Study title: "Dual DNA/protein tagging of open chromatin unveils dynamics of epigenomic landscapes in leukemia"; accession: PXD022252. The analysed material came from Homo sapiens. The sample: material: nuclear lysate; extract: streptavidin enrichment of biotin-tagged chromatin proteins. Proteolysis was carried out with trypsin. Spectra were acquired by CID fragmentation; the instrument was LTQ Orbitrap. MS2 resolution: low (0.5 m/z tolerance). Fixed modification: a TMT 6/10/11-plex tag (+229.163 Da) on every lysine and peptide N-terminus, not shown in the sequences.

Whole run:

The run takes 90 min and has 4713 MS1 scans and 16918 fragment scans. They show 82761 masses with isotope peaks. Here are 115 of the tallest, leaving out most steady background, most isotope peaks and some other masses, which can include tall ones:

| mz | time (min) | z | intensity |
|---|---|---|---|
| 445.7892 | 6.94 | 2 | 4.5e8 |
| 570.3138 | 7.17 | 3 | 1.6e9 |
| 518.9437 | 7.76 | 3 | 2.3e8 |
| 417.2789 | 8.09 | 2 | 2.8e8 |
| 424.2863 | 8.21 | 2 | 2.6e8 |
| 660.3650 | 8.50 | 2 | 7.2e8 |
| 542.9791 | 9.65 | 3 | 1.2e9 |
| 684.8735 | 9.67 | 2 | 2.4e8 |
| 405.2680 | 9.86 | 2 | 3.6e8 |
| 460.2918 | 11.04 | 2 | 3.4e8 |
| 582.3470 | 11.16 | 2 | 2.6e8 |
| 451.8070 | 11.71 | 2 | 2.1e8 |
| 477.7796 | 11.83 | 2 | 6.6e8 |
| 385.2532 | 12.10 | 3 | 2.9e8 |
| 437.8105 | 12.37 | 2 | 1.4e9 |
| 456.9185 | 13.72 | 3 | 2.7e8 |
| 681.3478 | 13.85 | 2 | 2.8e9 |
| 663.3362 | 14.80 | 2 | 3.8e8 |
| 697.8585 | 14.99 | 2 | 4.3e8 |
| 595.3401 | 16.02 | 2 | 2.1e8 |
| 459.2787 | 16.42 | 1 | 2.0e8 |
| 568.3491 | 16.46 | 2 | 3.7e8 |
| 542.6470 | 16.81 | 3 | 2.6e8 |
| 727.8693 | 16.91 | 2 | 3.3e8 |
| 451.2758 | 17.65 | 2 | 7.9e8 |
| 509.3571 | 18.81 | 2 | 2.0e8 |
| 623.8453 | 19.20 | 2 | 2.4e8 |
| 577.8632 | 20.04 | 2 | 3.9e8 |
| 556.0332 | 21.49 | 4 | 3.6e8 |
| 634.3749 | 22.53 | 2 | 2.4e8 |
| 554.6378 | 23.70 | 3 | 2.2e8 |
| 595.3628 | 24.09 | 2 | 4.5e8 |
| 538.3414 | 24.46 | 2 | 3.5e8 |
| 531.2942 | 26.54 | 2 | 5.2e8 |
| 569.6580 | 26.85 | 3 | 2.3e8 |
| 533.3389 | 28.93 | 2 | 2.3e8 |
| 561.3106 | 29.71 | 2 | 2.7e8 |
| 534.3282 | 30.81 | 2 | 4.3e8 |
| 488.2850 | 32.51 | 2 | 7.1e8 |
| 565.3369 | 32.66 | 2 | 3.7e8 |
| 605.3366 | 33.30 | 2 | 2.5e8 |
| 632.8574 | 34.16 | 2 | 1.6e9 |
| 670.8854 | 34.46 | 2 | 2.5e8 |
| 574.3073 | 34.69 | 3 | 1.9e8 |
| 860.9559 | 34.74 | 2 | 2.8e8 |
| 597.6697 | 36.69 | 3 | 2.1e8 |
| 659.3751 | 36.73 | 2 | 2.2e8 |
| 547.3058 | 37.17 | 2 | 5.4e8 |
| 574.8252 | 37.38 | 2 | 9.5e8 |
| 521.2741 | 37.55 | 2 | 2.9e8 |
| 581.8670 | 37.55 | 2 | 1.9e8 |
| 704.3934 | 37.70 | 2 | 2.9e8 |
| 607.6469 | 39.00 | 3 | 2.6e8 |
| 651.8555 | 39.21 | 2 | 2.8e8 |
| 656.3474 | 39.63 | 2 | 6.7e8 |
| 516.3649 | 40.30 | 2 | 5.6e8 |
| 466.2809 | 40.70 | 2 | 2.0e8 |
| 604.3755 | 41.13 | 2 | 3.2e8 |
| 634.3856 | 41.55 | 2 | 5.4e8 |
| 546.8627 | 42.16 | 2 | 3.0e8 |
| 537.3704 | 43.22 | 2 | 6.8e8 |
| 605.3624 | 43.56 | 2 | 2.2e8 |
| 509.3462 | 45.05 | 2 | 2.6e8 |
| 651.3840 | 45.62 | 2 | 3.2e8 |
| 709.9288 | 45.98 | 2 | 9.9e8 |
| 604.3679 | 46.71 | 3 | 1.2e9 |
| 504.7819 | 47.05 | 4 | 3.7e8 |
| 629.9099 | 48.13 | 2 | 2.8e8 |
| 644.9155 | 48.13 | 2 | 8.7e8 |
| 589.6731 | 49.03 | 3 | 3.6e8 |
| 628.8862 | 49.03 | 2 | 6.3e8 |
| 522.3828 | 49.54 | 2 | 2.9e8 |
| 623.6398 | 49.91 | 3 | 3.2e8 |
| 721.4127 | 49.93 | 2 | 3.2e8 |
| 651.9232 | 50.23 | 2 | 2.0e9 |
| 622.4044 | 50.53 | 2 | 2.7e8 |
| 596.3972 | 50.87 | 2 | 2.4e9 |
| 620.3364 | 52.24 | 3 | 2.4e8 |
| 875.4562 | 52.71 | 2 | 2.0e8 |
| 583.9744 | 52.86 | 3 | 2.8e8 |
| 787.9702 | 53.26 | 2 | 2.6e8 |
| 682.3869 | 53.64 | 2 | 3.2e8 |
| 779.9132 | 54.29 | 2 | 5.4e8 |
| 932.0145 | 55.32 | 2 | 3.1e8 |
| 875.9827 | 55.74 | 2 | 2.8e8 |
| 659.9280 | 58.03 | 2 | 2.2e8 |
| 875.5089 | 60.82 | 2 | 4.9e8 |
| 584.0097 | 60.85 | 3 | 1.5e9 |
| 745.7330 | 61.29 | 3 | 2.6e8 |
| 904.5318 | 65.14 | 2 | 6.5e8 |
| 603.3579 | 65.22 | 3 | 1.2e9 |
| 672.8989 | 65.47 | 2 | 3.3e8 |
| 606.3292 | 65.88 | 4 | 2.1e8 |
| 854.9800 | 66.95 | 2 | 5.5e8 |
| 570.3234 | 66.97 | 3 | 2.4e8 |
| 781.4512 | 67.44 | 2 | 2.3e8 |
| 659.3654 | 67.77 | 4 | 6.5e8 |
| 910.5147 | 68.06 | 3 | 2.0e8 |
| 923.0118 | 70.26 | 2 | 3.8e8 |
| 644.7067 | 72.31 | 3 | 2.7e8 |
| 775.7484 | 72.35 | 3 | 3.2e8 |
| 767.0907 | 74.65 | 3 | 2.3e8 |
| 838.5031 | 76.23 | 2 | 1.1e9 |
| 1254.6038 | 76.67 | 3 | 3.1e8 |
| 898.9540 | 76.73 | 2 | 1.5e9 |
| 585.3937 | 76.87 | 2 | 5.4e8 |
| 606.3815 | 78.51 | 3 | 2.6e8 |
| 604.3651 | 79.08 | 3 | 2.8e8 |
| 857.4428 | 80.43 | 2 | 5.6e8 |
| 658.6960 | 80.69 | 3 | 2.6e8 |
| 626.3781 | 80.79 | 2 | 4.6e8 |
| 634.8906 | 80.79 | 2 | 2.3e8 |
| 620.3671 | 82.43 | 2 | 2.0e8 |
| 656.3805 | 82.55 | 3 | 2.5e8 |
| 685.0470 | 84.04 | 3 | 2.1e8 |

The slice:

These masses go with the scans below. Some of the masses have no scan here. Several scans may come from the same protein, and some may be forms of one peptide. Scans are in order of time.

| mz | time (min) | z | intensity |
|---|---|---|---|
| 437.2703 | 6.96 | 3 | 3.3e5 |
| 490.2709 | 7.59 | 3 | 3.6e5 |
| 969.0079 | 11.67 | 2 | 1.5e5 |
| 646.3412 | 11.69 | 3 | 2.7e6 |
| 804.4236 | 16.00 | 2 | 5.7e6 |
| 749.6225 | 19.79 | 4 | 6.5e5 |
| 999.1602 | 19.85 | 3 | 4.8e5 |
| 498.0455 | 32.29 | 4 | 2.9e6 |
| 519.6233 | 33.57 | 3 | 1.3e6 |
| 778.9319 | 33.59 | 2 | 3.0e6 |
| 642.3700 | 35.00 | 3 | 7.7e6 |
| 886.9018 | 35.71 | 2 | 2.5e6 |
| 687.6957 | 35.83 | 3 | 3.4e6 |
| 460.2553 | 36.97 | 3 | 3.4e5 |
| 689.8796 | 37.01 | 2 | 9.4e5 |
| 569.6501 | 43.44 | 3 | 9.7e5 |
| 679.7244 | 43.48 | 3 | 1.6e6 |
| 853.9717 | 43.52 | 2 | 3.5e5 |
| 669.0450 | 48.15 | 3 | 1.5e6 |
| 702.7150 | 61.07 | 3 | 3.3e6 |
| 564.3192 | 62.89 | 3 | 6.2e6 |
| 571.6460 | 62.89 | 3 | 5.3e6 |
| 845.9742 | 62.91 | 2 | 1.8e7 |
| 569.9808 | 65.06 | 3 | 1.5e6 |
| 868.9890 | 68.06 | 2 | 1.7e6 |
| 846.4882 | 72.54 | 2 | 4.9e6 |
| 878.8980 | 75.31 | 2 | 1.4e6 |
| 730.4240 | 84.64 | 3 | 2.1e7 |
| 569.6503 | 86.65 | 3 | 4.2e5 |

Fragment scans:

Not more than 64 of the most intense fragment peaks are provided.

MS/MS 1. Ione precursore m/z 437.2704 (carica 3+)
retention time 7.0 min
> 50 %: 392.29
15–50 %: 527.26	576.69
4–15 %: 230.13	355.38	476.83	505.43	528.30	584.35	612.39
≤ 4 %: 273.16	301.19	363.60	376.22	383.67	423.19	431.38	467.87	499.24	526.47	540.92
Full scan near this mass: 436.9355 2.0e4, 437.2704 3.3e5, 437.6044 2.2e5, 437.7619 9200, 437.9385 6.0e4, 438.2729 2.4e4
Likeliest peptide: APEGPPRK
Probability correct: 99%
Other candidates: none
Protein: U3 small nucleolar RNA-associated protein 14 homolog A (UTP14A, Q9BVJ6) (or a close relative)
Fragment matches: {"b1": 301.19, "y5^2": 392.29, "precursor-H2O^3": 431.38, "a3": 499.24, "y7^2": 505.43, "b3": 527.26, "b3 iso1": 528.30, "b4": 584.35, "y3-NH3": 612.39}

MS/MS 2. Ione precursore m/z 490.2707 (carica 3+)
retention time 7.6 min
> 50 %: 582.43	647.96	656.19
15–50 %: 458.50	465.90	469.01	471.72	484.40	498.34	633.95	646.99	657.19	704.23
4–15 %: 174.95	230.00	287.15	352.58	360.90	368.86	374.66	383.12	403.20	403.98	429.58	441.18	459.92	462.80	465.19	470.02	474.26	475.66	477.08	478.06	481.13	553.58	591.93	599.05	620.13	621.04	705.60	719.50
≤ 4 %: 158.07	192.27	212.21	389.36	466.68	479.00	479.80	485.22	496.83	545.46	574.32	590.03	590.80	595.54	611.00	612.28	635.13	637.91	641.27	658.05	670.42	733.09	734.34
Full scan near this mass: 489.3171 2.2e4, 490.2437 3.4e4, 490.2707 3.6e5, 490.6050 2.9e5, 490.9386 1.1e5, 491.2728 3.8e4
Likeliest peptide: GPGGPR[+14.0157]GGLGGGMR
Probability correct: 90%
Other candidates: none
Protein: Ras GTPase-activating protein-binding protein 1 (G3BP1, Q13283)
Fragment matches: {"y1": 174.95, "b1": 287.15, "y8^2": 352.58, "b3": 441.18, "y5": 477.08, "y5 iso1": 478.06, "precursor-H2O^3": 484.40, "b4": 498.34, "b12^2": 582.43, "y13^2": 591.93, "b13^2": 647.96, "y8": 704.23}

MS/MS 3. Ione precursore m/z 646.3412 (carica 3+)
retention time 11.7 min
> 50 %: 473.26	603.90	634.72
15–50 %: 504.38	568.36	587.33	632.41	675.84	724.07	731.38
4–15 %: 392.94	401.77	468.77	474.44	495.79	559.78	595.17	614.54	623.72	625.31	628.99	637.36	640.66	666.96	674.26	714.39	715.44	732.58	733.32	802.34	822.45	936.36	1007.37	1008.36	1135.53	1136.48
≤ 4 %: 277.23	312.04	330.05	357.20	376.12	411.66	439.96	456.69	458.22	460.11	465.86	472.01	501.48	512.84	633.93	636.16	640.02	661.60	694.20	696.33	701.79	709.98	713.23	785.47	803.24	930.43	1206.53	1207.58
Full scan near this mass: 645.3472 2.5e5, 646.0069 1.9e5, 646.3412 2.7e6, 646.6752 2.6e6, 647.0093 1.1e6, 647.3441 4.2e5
Likeliest peptide: TESFQNAQAGSNPK
Probability correct: 99%
Other candidates: none
Protein: A-kinase anchor protein 1, mitochondrial (AKAP1, Q92667)
Fragment matches: {"y6^2": 401.77, "b2": 460.11, "y7^2": 465.86, "y2": 473.26, "y2 iso1": 474.44, "b7^2": 504.38, "b8^2": 568.36, "y3": 587.33, "b9^2": 603.90, "b10-H2O^2 or b10-NH3^2": 623.72, "b10^2": 632.41, "precursor-H2O^3": 640.66, "b11-H2O^2": 666.96, "y4": 674.26, "b11^2": 675.84, "b4": 694.20, "y5-NH3": 714.39, "b12-H2O^2": 724.07, "y5": 731.38, "b12^2": 733.32, "y6-NH3": 785.47, "y6": 802.34, "y6 iso1": 803.24, "b5": 822.45, "y7": 930.43, "b6": 936.36, "b7": 1007.37, "b7 iso1": 1008.36, "b8": 1135.53, "b8 iso1": 1136.48, "b9": 1206.53, "b9 iso1": 1207.58}

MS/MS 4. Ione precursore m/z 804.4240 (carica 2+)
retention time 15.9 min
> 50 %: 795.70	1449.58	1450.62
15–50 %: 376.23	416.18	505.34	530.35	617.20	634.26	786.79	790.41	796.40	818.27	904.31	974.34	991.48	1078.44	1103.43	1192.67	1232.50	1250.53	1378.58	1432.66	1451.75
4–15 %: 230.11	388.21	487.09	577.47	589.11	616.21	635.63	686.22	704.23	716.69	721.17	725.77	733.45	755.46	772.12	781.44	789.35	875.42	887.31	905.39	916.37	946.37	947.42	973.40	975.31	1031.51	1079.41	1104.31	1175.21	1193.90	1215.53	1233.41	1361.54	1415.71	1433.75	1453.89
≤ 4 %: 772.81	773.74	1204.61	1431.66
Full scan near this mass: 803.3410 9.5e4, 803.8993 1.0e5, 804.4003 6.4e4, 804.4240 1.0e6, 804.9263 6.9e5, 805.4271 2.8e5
Likeliest peptide: WNSSNGVEEK
Probability correct: 99%
Other candidates: none
Protein: Telomeric repeat-binding factor 2 (TERF2, Q15554)
Fragment matches: {"y1": 376.23, "a1": 388.21, "b1": 416.18, "y2": 505.34, "b2": 530.35, "a3": 589.11, "y3-H2O": 616.21, "b3": 617.20, "y3": 634.26, "b4-H2O": 686.22, "b4": 704.23, "y4": 733.45, "y5": 790.41, "precursor-H2O^2": 795.70, "b5": 818.27, "b6": 875.42, "y6-NH3": 887.31, "y6": 904.31, "y6 iso1": 905.39, "a7": 946.37, "y7-H2O": 973.40, "b7": 974.34, "b7 iso1": 975.31, "y7": 991.48, "y8": 1078.44, "y8 iso1": 1079.41, "b8": 1103.43, "b8 iso1": 1104.31, "y9": 1192.67, "a9": 1204.61, "b9-NH3": 1215.53, "b9": 1232.50, "b9 iso1": 1233.41}

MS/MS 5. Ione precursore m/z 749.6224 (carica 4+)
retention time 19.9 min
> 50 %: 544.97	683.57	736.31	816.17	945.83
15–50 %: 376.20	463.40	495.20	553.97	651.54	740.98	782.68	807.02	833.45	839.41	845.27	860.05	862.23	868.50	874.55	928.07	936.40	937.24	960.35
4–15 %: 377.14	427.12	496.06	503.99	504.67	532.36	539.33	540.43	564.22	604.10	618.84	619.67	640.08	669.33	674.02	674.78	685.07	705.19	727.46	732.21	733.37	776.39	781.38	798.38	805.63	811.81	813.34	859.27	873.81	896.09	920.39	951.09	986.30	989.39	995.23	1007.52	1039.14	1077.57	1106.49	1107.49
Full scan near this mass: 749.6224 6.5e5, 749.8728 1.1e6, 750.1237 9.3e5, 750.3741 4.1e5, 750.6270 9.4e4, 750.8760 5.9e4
Likeliest peptide: DTSATSQSVN[+0.9840]GSPQAEQPSLESTSK
Probability correct: 90%
Other candidates: none
Protein: Zinc finger C3HC-type protein 1 (ZC3HC1, Q86WB0)
Fragment matches: {"y1": 376.20, "y1 iso1": 377.14, "y2": 463.40, "y8^2": 539.33, "y4": 651.54, "b12^2": 683.57, "b13^2": 732.21, "y13^2": 816.17, "b16^2": 896.09, "b7": 920.39, "y16^2": 945.83, "b17-H2O^2": 951.09, "b17^2": 960.35, "y17-H2O^2": 986.30, "y17^2": 995.23, "b8": 1007.52, "y8": 1077.57, "b9": 1106.49, "b9 iso1": 1107.49}

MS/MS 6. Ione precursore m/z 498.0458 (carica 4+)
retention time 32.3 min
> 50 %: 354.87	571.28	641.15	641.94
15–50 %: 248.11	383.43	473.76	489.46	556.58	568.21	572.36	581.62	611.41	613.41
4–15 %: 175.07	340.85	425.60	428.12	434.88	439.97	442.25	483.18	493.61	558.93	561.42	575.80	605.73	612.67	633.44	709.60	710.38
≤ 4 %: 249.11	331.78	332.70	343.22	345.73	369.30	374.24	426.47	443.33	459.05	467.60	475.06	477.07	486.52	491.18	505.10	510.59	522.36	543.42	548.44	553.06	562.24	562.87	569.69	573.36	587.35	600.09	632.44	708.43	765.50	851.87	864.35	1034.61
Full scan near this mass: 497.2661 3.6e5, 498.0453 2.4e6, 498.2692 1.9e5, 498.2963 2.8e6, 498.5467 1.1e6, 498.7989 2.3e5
Likeliest peptide: not identified

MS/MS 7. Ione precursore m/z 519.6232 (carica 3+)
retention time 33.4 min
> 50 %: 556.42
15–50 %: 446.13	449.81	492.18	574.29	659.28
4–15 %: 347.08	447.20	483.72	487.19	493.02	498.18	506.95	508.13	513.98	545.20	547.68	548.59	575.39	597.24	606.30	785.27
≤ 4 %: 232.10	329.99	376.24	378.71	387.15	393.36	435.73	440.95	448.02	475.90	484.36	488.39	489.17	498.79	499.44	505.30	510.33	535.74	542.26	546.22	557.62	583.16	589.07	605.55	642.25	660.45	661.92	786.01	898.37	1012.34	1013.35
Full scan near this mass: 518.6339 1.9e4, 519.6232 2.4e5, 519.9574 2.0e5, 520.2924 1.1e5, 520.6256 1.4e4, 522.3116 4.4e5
Likeliest peptide: SGISPNLNVVDGR
Probability correct: 99%
Other candidates: none
Protein: Spindle assembly abnormal protein 6 homolog (SASS6, Q6UVJ0)
Fragment matches: {"y2": 232.10, "y3": 347.08, "y7^2": 387.15, "b6^2": 393.36, "y4": 446.13, "y4 iso1": 447.20, "b7^2": 449.81, "y9-NH3^2 or y9-H2O^2": 483.72, "b3": 487.19, "y9^2": 492.18, "b8^2": 506.95, "precursor-H2O^3": 513.98, "y10^2": 535.74, "y5": 545.20, "y5 iso1": 546.22, "b9^2": 556.42, "b4": 574.29, "b4 iso1": 575.39, "y6": 659.28, "y6 iso1": 660.45, "b6": 785.27, "b7": 898.37}

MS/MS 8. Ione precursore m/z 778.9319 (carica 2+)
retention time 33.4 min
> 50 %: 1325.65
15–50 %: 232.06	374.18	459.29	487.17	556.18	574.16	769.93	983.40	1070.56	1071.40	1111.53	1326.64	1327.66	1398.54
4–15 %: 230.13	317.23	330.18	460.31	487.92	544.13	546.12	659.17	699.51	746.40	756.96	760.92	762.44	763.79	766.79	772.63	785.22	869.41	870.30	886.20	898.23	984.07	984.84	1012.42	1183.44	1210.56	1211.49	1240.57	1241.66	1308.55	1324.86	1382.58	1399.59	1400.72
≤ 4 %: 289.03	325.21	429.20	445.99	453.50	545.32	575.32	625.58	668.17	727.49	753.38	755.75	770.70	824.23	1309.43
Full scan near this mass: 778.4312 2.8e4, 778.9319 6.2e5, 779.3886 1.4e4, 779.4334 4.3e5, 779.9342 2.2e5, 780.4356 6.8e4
The same neutral mass as scan 7, in a different charge state and at about the same time. Shared peaks include that scan's b3, b4, b6, y2, y4 and y6.
Likeliest peptide: SGISPNLNVVDGR
Probability correct: 99%
Other candidates: none
Protein: Spindle assembly abnormal protein 6 homolog (SASS6, Q6UVJ0)
Fragment matches: {"y2": 232.06, "a1": 289.03, "b1": 317.23, "b2": 374.18, "y4": 445.99, "a3": 459.29, "b3": 487.17, "b4-H2O": 556.18, "b4": 574.16, "b4 iso1": 575.32, "y6": 659.17, "precursor-H2O^2": 769.93, "b6": 785.22, "y8-NH3": 869.41, "y9": 983.40, "b8": 1012.42, "y10": 1070.56, "y10 iso1": 1071.40, "b9": 1111.53, "y11": 1183.44, "b10": 1210.56, "b10 iso1": 1211.49, "y12": 1240.57, "y12 iso1": 1241.66, "b11-NH3": 1308.55, "b11-NH3 iso1": 1309.43, "b11": 1325.65, "b11 iso1": 1326.64, "b12": 1382.58}

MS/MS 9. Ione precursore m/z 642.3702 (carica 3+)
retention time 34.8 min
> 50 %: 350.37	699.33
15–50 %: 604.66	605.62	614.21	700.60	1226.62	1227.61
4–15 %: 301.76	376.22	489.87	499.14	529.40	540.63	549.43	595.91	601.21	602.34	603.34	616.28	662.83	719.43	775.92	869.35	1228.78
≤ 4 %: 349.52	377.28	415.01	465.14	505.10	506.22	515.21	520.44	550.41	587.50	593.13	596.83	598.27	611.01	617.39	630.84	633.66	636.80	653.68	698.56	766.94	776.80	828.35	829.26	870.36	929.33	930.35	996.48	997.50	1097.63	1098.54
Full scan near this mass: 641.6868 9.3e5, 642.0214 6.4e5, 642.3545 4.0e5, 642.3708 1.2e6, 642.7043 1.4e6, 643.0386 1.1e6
Likeliest peptide: VVSTPPSVTEPPEK
Probability correct: 99%
Other candidates: none
Protein: A-kinase anchor protein 1, mitochondrial (AKAP1, Q92667)
Fragment matches: {"y3^2": 301.76, "y4^2": 350.37, "y1": 376.22, "y1 iso1": 377.28, "b8-H2O^2": 489.87, "b8^2": 499.14, "b9-H2O^2 or b9-NH3^2": 540.63, "y3": 602.34, "y3 iso1": 603.34, "b10-H2O^2": 604.66, "b10^2": 614.21, "b4": 616.28, "b4 iso1": 617.39, "b11^2": 662.83, "y4": 699.33, "b8": 996.48, "b8 iso1": 997.50, "b9": 1097.63, "b9 iso1": 1098.54, "b10": 1226.62, "b10 iso1": 1227.61}

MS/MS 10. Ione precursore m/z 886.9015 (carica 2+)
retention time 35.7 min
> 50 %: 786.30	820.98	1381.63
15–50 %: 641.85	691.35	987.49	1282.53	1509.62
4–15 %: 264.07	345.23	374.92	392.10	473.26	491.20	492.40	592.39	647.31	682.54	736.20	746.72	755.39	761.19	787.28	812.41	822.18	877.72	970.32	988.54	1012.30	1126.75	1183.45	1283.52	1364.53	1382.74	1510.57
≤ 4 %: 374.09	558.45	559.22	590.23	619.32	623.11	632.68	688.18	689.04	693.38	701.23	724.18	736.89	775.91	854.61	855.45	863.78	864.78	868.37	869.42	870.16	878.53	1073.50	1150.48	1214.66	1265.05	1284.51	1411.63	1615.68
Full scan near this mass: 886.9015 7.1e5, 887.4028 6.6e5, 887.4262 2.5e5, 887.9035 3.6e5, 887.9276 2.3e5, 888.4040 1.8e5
Likeliest peptide: YDDYPENGVVQMN
Probability correct: 98%
Other candidates: none
Protein: E3 ubiquitin-protein ligase UHRF1 (UHRF1, Q96T88)
Fragment matches: {"y2": 264.07, "y3-H2O": 374.09, "y3": 392.10, "y4-H2O": 473.26, "y4": 491.20, "y4 iso1": 492.40, "y5": 590.23, "b3": 623.11, "y6": 647.31, "y7": 761.19, "b4": 786.30, "b4 iso1": 787.28, "a5": 855.45, "y9-NH3": 970.32, "y9": 987.49, "y9 iso1": 988.54, "b6": 1012.30, "y10": 1150.48, "b8": 1183.45, "b9": 1282.53, "b9 iso1": 1283.52, "b10-NH3": 1364.53, "b10": 1381.63, "b10 iso1": 1382.74, "b11": 1509.62, "b11 iso1": 1510.57}

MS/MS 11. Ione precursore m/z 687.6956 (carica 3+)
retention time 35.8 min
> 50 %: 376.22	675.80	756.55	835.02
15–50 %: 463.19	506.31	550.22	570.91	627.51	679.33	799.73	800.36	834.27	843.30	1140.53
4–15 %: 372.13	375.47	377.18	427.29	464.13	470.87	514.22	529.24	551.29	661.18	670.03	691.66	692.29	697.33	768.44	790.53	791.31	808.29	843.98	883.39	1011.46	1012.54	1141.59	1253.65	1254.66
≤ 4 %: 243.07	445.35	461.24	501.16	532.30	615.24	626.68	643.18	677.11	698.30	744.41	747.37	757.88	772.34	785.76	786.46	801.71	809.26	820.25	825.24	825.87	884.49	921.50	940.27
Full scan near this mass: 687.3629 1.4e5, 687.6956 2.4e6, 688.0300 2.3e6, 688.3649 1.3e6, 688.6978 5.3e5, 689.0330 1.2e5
Likeliest peptide: ADLPAADGAELEESSK
Probability correct: 99%
Other candidates: none
Protein: Ataxin-7-like protein 2 (ATXN7L2, Q5T6C5)
Fragment matches: {"y1": 376.22, "y1 iso1": 377.18, "y6^2": 461.24, "y2": 463.19, "y2 iso1": 464.13, "b8^2": 470.87, "b9^2": 506.31, "b3": 529.24, "y3-H2O": 532.30, "y3": 550.22, "y3 iso1": 551.29, "b10^2": 570.91, "b11^2": 627.51, "y4": 679.33, "b12^2": 692.29, "b5": 697.33, "b5 iso1": 698.30, "b13-H2O^2": 747.37, "b13^2": 756.55, "y13-H2O^2": 757.88, "b6": 768.44, "b14^2": 799.73, "y5": 808.29, "y5 iso1": 809.26, "b15-H2O^2": 834.27, "b15^2": 843.30, "b7": 883.39, "b7 iso1": 884.49, "y6": 921.50, "b9": 1011.46, "b9 iso1": 1012.54, "b10": 1140.53, "b10 iso1": 1141.59, "b11": 1253.65, "b11 iso1": 1254.66}

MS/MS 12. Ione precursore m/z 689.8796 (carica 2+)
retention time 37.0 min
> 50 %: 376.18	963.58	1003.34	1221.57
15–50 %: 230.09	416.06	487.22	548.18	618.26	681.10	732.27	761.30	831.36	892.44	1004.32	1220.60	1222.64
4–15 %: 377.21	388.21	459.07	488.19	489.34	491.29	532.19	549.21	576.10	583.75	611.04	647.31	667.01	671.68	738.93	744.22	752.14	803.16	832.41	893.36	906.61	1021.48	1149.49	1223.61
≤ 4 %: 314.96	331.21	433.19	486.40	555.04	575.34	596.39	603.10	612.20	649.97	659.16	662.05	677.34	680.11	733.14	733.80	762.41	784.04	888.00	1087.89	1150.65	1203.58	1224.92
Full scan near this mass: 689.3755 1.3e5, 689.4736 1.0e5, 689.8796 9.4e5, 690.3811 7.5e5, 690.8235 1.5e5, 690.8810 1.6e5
Likeliest peptide: WAMNVGDK
Probability correct: 99%
Other candidates: none
Protein: Catechol O-methyltransferase (COMT, P21964)
Fragment matches: {"y1": 376.18, "y1 iso1": 377.21, "a1": 388.21, "b1": 416.06, "b2": 487.22, "b2 iso1": 488.19, "y2": 491.29, "y3": 548.18, "y3 iso1": 549.21, "b3": 618.26, "y4": 647.31, "precursor-H2O^2": 681.10, "b4": 732.27, "b4 iso1": 733.14, "y5": 761.30, "y5 iso1": 762.41, "b5": 831.36, "b5 iso1": 832.41, "y6": 892.44, "y6 iso1": 893.36, "y7": 963.58, "b7": 1003.34, "b7 iso1": 1004.32}

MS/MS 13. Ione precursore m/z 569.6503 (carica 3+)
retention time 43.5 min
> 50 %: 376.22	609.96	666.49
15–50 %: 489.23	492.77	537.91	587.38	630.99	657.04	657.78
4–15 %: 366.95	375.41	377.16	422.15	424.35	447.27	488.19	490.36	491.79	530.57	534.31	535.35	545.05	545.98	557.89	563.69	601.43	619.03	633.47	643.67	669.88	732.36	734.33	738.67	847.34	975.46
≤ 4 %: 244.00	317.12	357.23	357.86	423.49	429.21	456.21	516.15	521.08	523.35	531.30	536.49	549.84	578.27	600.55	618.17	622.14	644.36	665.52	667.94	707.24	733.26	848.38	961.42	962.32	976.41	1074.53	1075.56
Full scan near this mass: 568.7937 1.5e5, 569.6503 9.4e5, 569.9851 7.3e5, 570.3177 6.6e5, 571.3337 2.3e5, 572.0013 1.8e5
Likeliest peptide: M[+15.9949]IEDLQNELK
Probability correct: 99%
Other candidates: none
Protein: Structural maintenance of chromosomes protein 5 (SMC5, Q8IY18)
Fragment matches: {"y1": 376.22, "b5^2": 424.35, "b6^2": 488.19, "y2": 489.23, "precursor-H2O^3": 563.69, "b8^2": 609.96, "b9^2": 666.49, "y4": 732.36, "b4": 734.33, "b5": 847.34, "b5 iso1": 848.38, "b6": 975.46, "b6 iso1": 976.41}

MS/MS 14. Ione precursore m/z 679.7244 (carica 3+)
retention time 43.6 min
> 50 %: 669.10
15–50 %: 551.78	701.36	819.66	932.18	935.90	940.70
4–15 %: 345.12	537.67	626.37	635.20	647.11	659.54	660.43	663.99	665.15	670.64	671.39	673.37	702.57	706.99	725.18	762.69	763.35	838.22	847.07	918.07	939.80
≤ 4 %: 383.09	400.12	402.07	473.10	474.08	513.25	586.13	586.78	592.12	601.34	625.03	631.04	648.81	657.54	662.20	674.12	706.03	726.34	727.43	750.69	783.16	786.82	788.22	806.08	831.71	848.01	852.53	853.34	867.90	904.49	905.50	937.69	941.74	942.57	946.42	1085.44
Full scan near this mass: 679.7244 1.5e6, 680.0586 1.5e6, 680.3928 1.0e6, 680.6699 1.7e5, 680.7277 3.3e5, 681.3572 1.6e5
Likeliest peptide: DQLDSTGRPLVILPQR
Probability correct: 99%
Other candidates: none
Protein: Transcription termination factor 2 (TTF2, Q9UNY4)
Fragment matches: {"b1": 345.12, "y3": 400.12, "b2": 473.10, "y4": 513.25, "b8^2": 551.78, "y5": 626.37, "y12^2": 669.10, "b4": 701.36, "b12^2": 762.69, "b5": 788.22, "b13^2": 819.66, "y15^2": 847.07, "b15^2": 932.18, "y8": 935.90, "b7": 946.42}

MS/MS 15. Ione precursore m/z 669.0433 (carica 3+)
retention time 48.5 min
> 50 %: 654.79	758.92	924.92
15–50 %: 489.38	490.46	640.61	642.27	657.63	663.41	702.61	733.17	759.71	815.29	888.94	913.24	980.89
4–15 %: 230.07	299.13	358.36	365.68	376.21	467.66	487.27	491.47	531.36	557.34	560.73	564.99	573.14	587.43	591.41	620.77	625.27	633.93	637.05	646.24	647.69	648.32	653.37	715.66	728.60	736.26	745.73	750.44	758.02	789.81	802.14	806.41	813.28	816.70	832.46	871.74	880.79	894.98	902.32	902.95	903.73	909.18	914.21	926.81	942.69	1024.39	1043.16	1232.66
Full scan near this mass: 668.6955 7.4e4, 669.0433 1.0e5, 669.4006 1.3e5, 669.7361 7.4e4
Likeliest peptide: none found

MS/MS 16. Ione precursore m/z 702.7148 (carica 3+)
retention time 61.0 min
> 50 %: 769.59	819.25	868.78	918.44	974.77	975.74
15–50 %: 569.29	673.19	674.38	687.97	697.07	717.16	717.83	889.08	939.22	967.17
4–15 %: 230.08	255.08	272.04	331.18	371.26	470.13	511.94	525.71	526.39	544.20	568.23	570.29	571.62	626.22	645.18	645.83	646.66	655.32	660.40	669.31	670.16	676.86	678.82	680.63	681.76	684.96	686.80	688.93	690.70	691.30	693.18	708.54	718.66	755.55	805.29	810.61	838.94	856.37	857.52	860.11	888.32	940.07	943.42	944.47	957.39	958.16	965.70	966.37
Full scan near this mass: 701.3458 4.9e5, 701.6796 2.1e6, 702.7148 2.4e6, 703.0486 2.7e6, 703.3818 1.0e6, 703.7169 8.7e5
Likeliest peptide: TVNELQNLSSAEVVVPR and a sodium ion in place of a proton (+21.982 Da), position not fixed by the fragments
Probability correct: 90%
Other candidates: none
Protein: Insulin-like growth factor 2 mRNA-binding protein 3 (IGF2BP3, O00425)
Fragment matches: {"y2": 272.04, "b1": 331.18, "y3": 371.26, "b3-H2O": 526.39, "b3": 544.20, "y5": 569.29, "y5 iso1": 570.29, "b4-H2O": 655.32, "b4": 673.19, "precursor-H2O^3": 697.07, "y13^2": 717.83, "b12^2": 769.59, "b13^2": 819.25, "y15^2": 838.94, "b14^2": 868.78, "y16^2": 888.32, "b15^2": 918.44, "y9": 965.70, "b16^2": 966.37}

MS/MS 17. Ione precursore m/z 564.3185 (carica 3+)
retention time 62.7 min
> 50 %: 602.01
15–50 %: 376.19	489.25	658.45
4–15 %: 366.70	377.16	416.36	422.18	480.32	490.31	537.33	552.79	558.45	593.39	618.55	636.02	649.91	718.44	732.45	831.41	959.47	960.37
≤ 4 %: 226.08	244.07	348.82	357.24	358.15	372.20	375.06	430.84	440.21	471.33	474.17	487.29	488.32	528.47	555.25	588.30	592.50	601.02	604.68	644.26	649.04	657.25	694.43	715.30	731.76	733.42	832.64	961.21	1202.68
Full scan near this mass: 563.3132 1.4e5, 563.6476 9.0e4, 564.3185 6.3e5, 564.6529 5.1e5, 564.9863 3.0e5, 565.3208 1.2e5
Against scan 13, this peptide measures about 16.00 Da lighter. Recurring here: scan 13's y1, y2 and y4. Shifted by that mass, divided by the ion's charge: scan 13's b4 to 718.44, b5 to 831.41, b5^2 to 416.36, b6 to 959.47, b6^2 to 480.32.
Likeliest peptide: MIEDLQNELK
Probability correct: 99%
Other candidates: none
Protein: Structural maintenance of chromosomes protein 5 (SMC5, Q8IY18)
Fragment matches: {"y4^2": 366.70, "y1": 376.19, "y1 iso1": 377.16, "b5^2": 416.36, "y5^2": 430.84, "b6^2": 480.32, "y2": 489.25, "y2 iso1": 490.31, "b7^2": 537.33, "precursor-H2O^3": 558.45, "b8^2": 602.01, "y3": 618.55, "b9^2": 658.45, "y4-NH3": 715.30, "b4": 718.44, "y4": 732.45, "y4 iso1": 733.42, "b5": 831.41, "b6": 959.47, "b6 iso1": 960.37}

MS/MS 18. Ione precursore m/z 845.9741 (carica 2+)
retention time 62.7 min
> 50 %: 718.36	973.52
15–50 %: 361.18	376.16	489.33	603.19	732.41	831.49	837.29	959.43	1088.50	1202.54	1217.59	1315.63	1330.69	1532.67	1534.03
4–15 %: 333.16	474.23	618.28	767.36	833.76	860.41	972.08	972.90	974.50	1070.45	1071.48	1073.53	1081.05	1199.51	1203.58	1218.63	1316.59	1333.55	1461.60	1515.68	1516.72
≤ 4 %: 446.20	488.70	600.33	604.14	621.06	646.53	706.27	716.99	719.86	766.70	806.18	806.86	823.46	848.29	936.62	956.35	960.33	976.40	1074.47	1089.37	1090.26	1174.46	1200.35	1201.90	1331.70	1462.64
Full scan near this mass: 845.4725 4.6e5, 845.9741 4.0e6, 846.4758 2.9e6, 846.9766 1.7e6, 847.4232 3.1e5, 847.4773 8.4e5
Same neutral mass as scan 17, in a different charge state and at about the same time. The peaks in common include that scan's b4, b5, b6, y1, y2, y3 and y4.
Likeliest peptide: MIEDLQNELK
Probability correct: 99%
Other candidates: none
Protein: Structural maintenance of chromosomes protein 5 (SMC5, Q8IY18)
Fragment matches: {"a1": 333.16, "b1": 361.18, "y1": 376.16, "a2": 446.20, "b2": 474.23, "y2": 489.33, "b3": 603.19, "b3 iso1": 604.14, "y3": 618.28, "b4": 718.36, "y4": 732.41, "b5": 831.49, "precursor-H2O^2": 837.29, "y5": 860.41, "b6": 959.43, "b6 iso1": 960.33, "y6": 973.52, "y6 iso1": 974.50, "b7": 1073.53, "b7 iso1": 1074.47, "y7": 1088.50, "y7 iso1": 1089.37, "y8-H2O": 1199.51, "y8-H2O iso1": 1200.35, "b8": 1202.54, "b8 iso1": 1203.58, "y8": 1217.59, "y8 iso1": 1218.63, "b9": 1315.63, "b9 iso1": 1316.59, "y9": 1330.69, "y9 iso1": 1331.70}

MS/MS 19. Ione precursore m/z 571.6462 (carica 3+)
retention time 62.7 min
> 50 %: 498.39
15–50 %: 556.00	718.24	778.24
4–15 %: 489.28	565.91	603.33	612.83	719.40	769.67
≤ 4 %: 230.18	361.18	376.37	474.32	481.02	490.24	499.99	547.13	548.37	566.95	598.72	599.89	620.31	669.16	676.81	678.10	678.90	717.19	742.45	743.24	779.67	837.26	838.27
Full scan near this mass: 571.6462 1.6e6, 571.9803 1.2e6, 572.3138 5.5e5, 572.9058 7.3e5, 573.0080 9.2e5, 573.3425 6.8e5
Compared with scan 17, this peptide measures about 21.98 Da heavier. Recurring here: that scan's b4 and y1. Moved by the same mass, divided by the ion's charge: scan 17's b8^2 to 612.83.
Likeliest peptide: MIEDLQNELK with a sodium ion in place of a proton (+21.982 Da) (unlocalised)
Probability correct: 90%
Other candidates: none
Protein: Structural maintenance of chromosomes protein 5 (SMC5, Q8IY18)
Fragment matches: {"y1": 376.37, "y6^2": 498.39, "y7^2": 556.00, "precursor-H2O^3": 565.91, "b3": 603.33, "b8^2": 612.83, "y9^2": 676.81, "b4": 718.24, "b4 iso1": 719.40}

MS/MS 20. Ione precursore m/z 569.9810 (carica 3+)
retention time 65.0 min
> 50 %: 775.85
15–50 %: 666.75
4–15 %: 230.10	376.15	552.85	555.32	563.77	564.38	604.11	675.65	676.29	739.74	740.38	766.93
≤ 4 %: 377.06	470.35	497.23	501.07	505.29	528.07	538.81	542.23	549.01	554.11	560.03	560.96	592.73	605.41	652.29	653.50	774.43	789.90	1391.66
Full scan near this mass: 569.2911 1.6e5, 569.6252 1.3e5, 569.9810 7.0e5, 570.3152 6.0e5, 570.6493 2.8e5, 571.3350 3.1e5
Likeliest peptide: FFTGSLAEVEK plus a sodium ion in place of a proton (+21.982 Da), site not determined
Probability correct: 90%
Other candidates: none
Protein: E3 ubiquitin-protein ligase TRIM32 (TRIM32, Q13049)
Fragment matches: {"y1": 376.15, "y8^2": 542.23, "b8^2": 552.85, "y9^2": 592.73, "y3": 604.11, "b10^2 or y10^2": 666.75}

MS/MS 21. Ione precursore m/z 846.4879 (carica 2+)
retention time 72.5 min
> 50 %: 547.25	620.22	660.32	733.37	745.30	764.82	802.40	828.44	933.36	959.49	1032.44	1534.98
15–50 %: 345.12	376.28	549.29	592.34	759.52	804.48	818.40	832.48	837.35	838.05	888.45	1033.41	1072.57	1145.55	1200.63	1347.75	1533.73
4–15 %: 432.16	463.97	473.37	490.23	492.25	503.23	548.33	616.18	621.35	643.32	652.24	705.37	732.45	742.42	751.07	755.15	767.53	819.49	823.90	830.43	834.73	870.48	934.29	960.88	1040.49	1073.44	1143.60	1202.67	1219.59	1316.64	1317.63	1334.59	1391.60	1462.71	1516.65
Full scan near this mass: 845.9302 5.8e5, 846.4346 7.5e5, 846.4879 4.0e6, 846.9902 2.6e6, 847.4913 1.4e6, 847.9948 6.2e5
Likeliest peptide: DFGAIAEVIGNK
Probability correct: 99%
Other candidates: none
Protein: REST corepressor 2 (RCOR2, Q8IZ40)
Fragment matches: {"b1": 345.12, "y1": 376.28, "y2": 490.23, "b2": 492.25, "y3": 547.25, "y3 iso1": 548.33, "b3": 549.29, "b4": 620.22, "b4 iso1": 621.35, "y4-NH3": 643.32, "y4": 660.32, "a5": 705.37, "b5": 733.37, "y5-NH3": 742.42, "y5": 759.52, "b6": 804.48, "precursor-H2O^2": 837.35, "y6-H2O": 870.48, "y6": 888.45, "b7": 933.36, "b7 iso1": 934.29, "y7": 959.49, "b8": 1032.44, "b8 iso1": 1033.41, "y8": 1072.57, "y8 iso1": 1073.44, "y9": 1143.60, "b9": 1145.55, "y10": 1200.63, "b10": 1202.67, "b11": 1316.64, "b11 iso1": 1317.63, "y11": 1347.75}

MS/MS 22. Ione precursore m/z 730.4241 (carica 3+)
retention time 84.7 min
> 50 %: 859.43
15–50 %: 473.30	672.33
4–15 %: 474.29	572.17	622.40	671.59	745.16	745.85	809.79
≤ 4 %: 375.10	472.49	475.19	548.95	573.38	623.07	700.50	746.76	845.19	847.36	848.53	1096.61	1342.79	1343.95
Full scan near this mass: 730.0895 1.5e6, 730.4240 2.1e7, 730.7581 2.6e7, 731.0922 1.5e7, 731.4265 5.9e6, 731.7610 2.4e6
Likeliest peptide: GPVELLEEFVFQVPK
Probability correct: 90%
Other candidates: none
Protein: Integrator complex subunit 15 (INTS15, Q96N11)
Fragment matches: {"y2": 473.30, "y2 iso1": 474.29, "b8^2": 548.95, "y3": 572.17, "b9^2": 622.40, "b10^2": 672.33, "y4": 700.50, "b11^2": 745.85, "b12^2": 809.79, "y5": 847.36, "y5 iso1": 848.53, "b13^2": 859.43, "b8": 1096.61, "b10": 1342.79}

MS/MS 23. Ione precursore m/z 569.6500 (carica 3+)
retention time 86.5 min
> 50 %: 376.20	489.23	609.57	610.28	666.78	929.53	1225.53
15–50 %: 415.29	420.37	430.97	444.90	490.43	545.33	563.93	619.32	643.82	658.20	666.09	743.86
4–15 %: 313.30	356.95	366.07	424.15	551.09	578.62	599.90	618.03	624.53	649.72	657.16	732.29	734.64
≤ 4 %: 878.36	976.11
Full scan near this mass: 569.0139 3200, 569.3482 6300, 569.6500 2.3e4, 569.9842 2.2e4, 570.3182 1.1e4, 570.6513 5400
Same precursor as scan 13, but 43 min later. The peaks in common include scan 13's b5^2, b8^2, b9^2, y1, y2 and y4.
Likeliest peptide: M[+15.9949]IEDLQNELK
Probability correct: 99%
Other candidates: none
Protein: Structural maintenance of chromosomes protein 5 (SMC5, Q8IY18)
Fragment matches: {"y1": 376.20, "b5-H2O^2": 415.29, "b5^2": 424.15, "y5^2": 430.97, "y2": 489.23, "precursor-H2O^3": 563.93, "y8^2": 609.57, "b8^2": 610.28, "b3": 619.32, "y9^2": 666.09, "b9^2": 666.78, "y4": 732.29}

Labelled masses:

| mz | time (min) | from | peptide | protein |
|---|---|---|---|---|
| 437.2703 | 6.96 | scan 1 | APEGPPRK | UTP14A (or a close relative) |
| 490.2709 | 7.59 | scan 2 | GPGGPR[+14.0157]GGLGGGMR | G3BP1 |
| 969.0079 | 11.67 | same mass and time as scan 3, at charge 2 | TESFQNAQAGSNPK | AKAP1 |
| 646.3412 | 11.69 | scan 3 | TESFQNAQAGSNPK | AKAP1 |
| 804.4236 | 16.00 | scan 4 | WNSSNGVEEK | TERF2 |
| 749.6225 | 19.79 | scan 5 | DTSATSQSVN[+0.9840]GSPQAEQPSLESTSK | ZC3HC1 |
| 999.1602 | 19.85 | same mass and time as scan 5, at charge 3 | DTSATSQSVN[+0.9840]GSPQAEQPSLESTSK | ZC3HC1 |
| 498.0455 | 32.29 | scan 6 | unlabelled | - |
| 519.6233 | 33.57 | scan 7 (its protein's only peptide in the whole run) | SGISPNLNVVDGR | SASS6 (rests on one peptide) |
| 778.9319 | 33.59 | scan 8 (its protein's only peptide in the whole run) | SGISPNLNVVDGR | SASS6 (rests on one peptide) |
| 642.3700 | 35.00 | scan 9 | VVSTPPSVTEPPEK | AKAP1 |
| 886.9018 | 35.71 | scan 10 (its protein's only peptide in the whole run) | YDDYPENGVVQMN | UHRF1 (rests on one peptide) |
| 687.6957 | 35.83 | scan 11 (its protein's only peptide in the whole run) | ADLPAADGAELEESSK | ATXN7L2 (rests on one peptide) |
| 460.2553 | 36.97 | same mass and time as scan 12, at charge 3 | WAMNVGDK | COMT |
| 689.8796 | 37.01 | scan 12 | WAMNVGDK | COMT |
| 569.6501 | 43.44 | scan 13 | M[+15.9949]IEDLQNELK | SMC5 |
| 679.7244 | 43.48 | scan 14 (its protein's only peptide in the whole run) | DQLDSTGRPLVILPQR | TTF2 (rests on one peptide) |
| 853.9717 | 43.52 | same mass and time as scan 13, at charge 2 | M[+15.9949]IEDLQNELK | SMC5 |
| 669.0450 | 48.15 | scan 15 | unlabelled | - |
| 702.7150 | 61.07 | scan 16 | TVNELQNLSSAEVVVPR with a sodium ion in place of a proton (+21.982 Da) (unlocalised) | IGF2BP3 |
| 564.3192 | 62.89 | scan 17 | MIEDLQNELK | SMC5 |
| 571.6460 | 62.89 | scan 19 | MIEDLQNELK with a sodium ion in place of a proton (+21.982 Da) (unlocalised) | SMC5 |
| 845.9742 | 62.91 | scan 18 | MIEDLQNELK | SMC5 |
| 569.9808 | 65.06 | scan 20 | FFTGSLAEVEK with a sodium ion in place of a proton (+21.982 Da) (unlocalised) | TRIM32 |
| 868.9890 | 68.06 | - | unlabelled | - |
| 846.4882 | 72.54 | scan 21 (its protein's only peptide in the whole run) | DFGAIAEVIGNK | RCOR2 (rests on one peptide) |
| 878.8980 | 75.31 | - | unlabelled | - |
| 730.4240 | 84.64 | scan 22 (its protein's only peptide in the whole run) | GPVELLEEFVFQVPK | INTS15 (rests on one peptide) |
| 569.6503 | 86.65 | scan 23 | M[+15.9949]IEDLQNELK | SMC5 |

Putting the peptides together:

- Scans 3 and 9: 2 peptides of A-kinase anchor protein 1, mitochondrial (AKAP1, Q92667). These scans cover residues 67-80 and 590-603 of its 903 residues.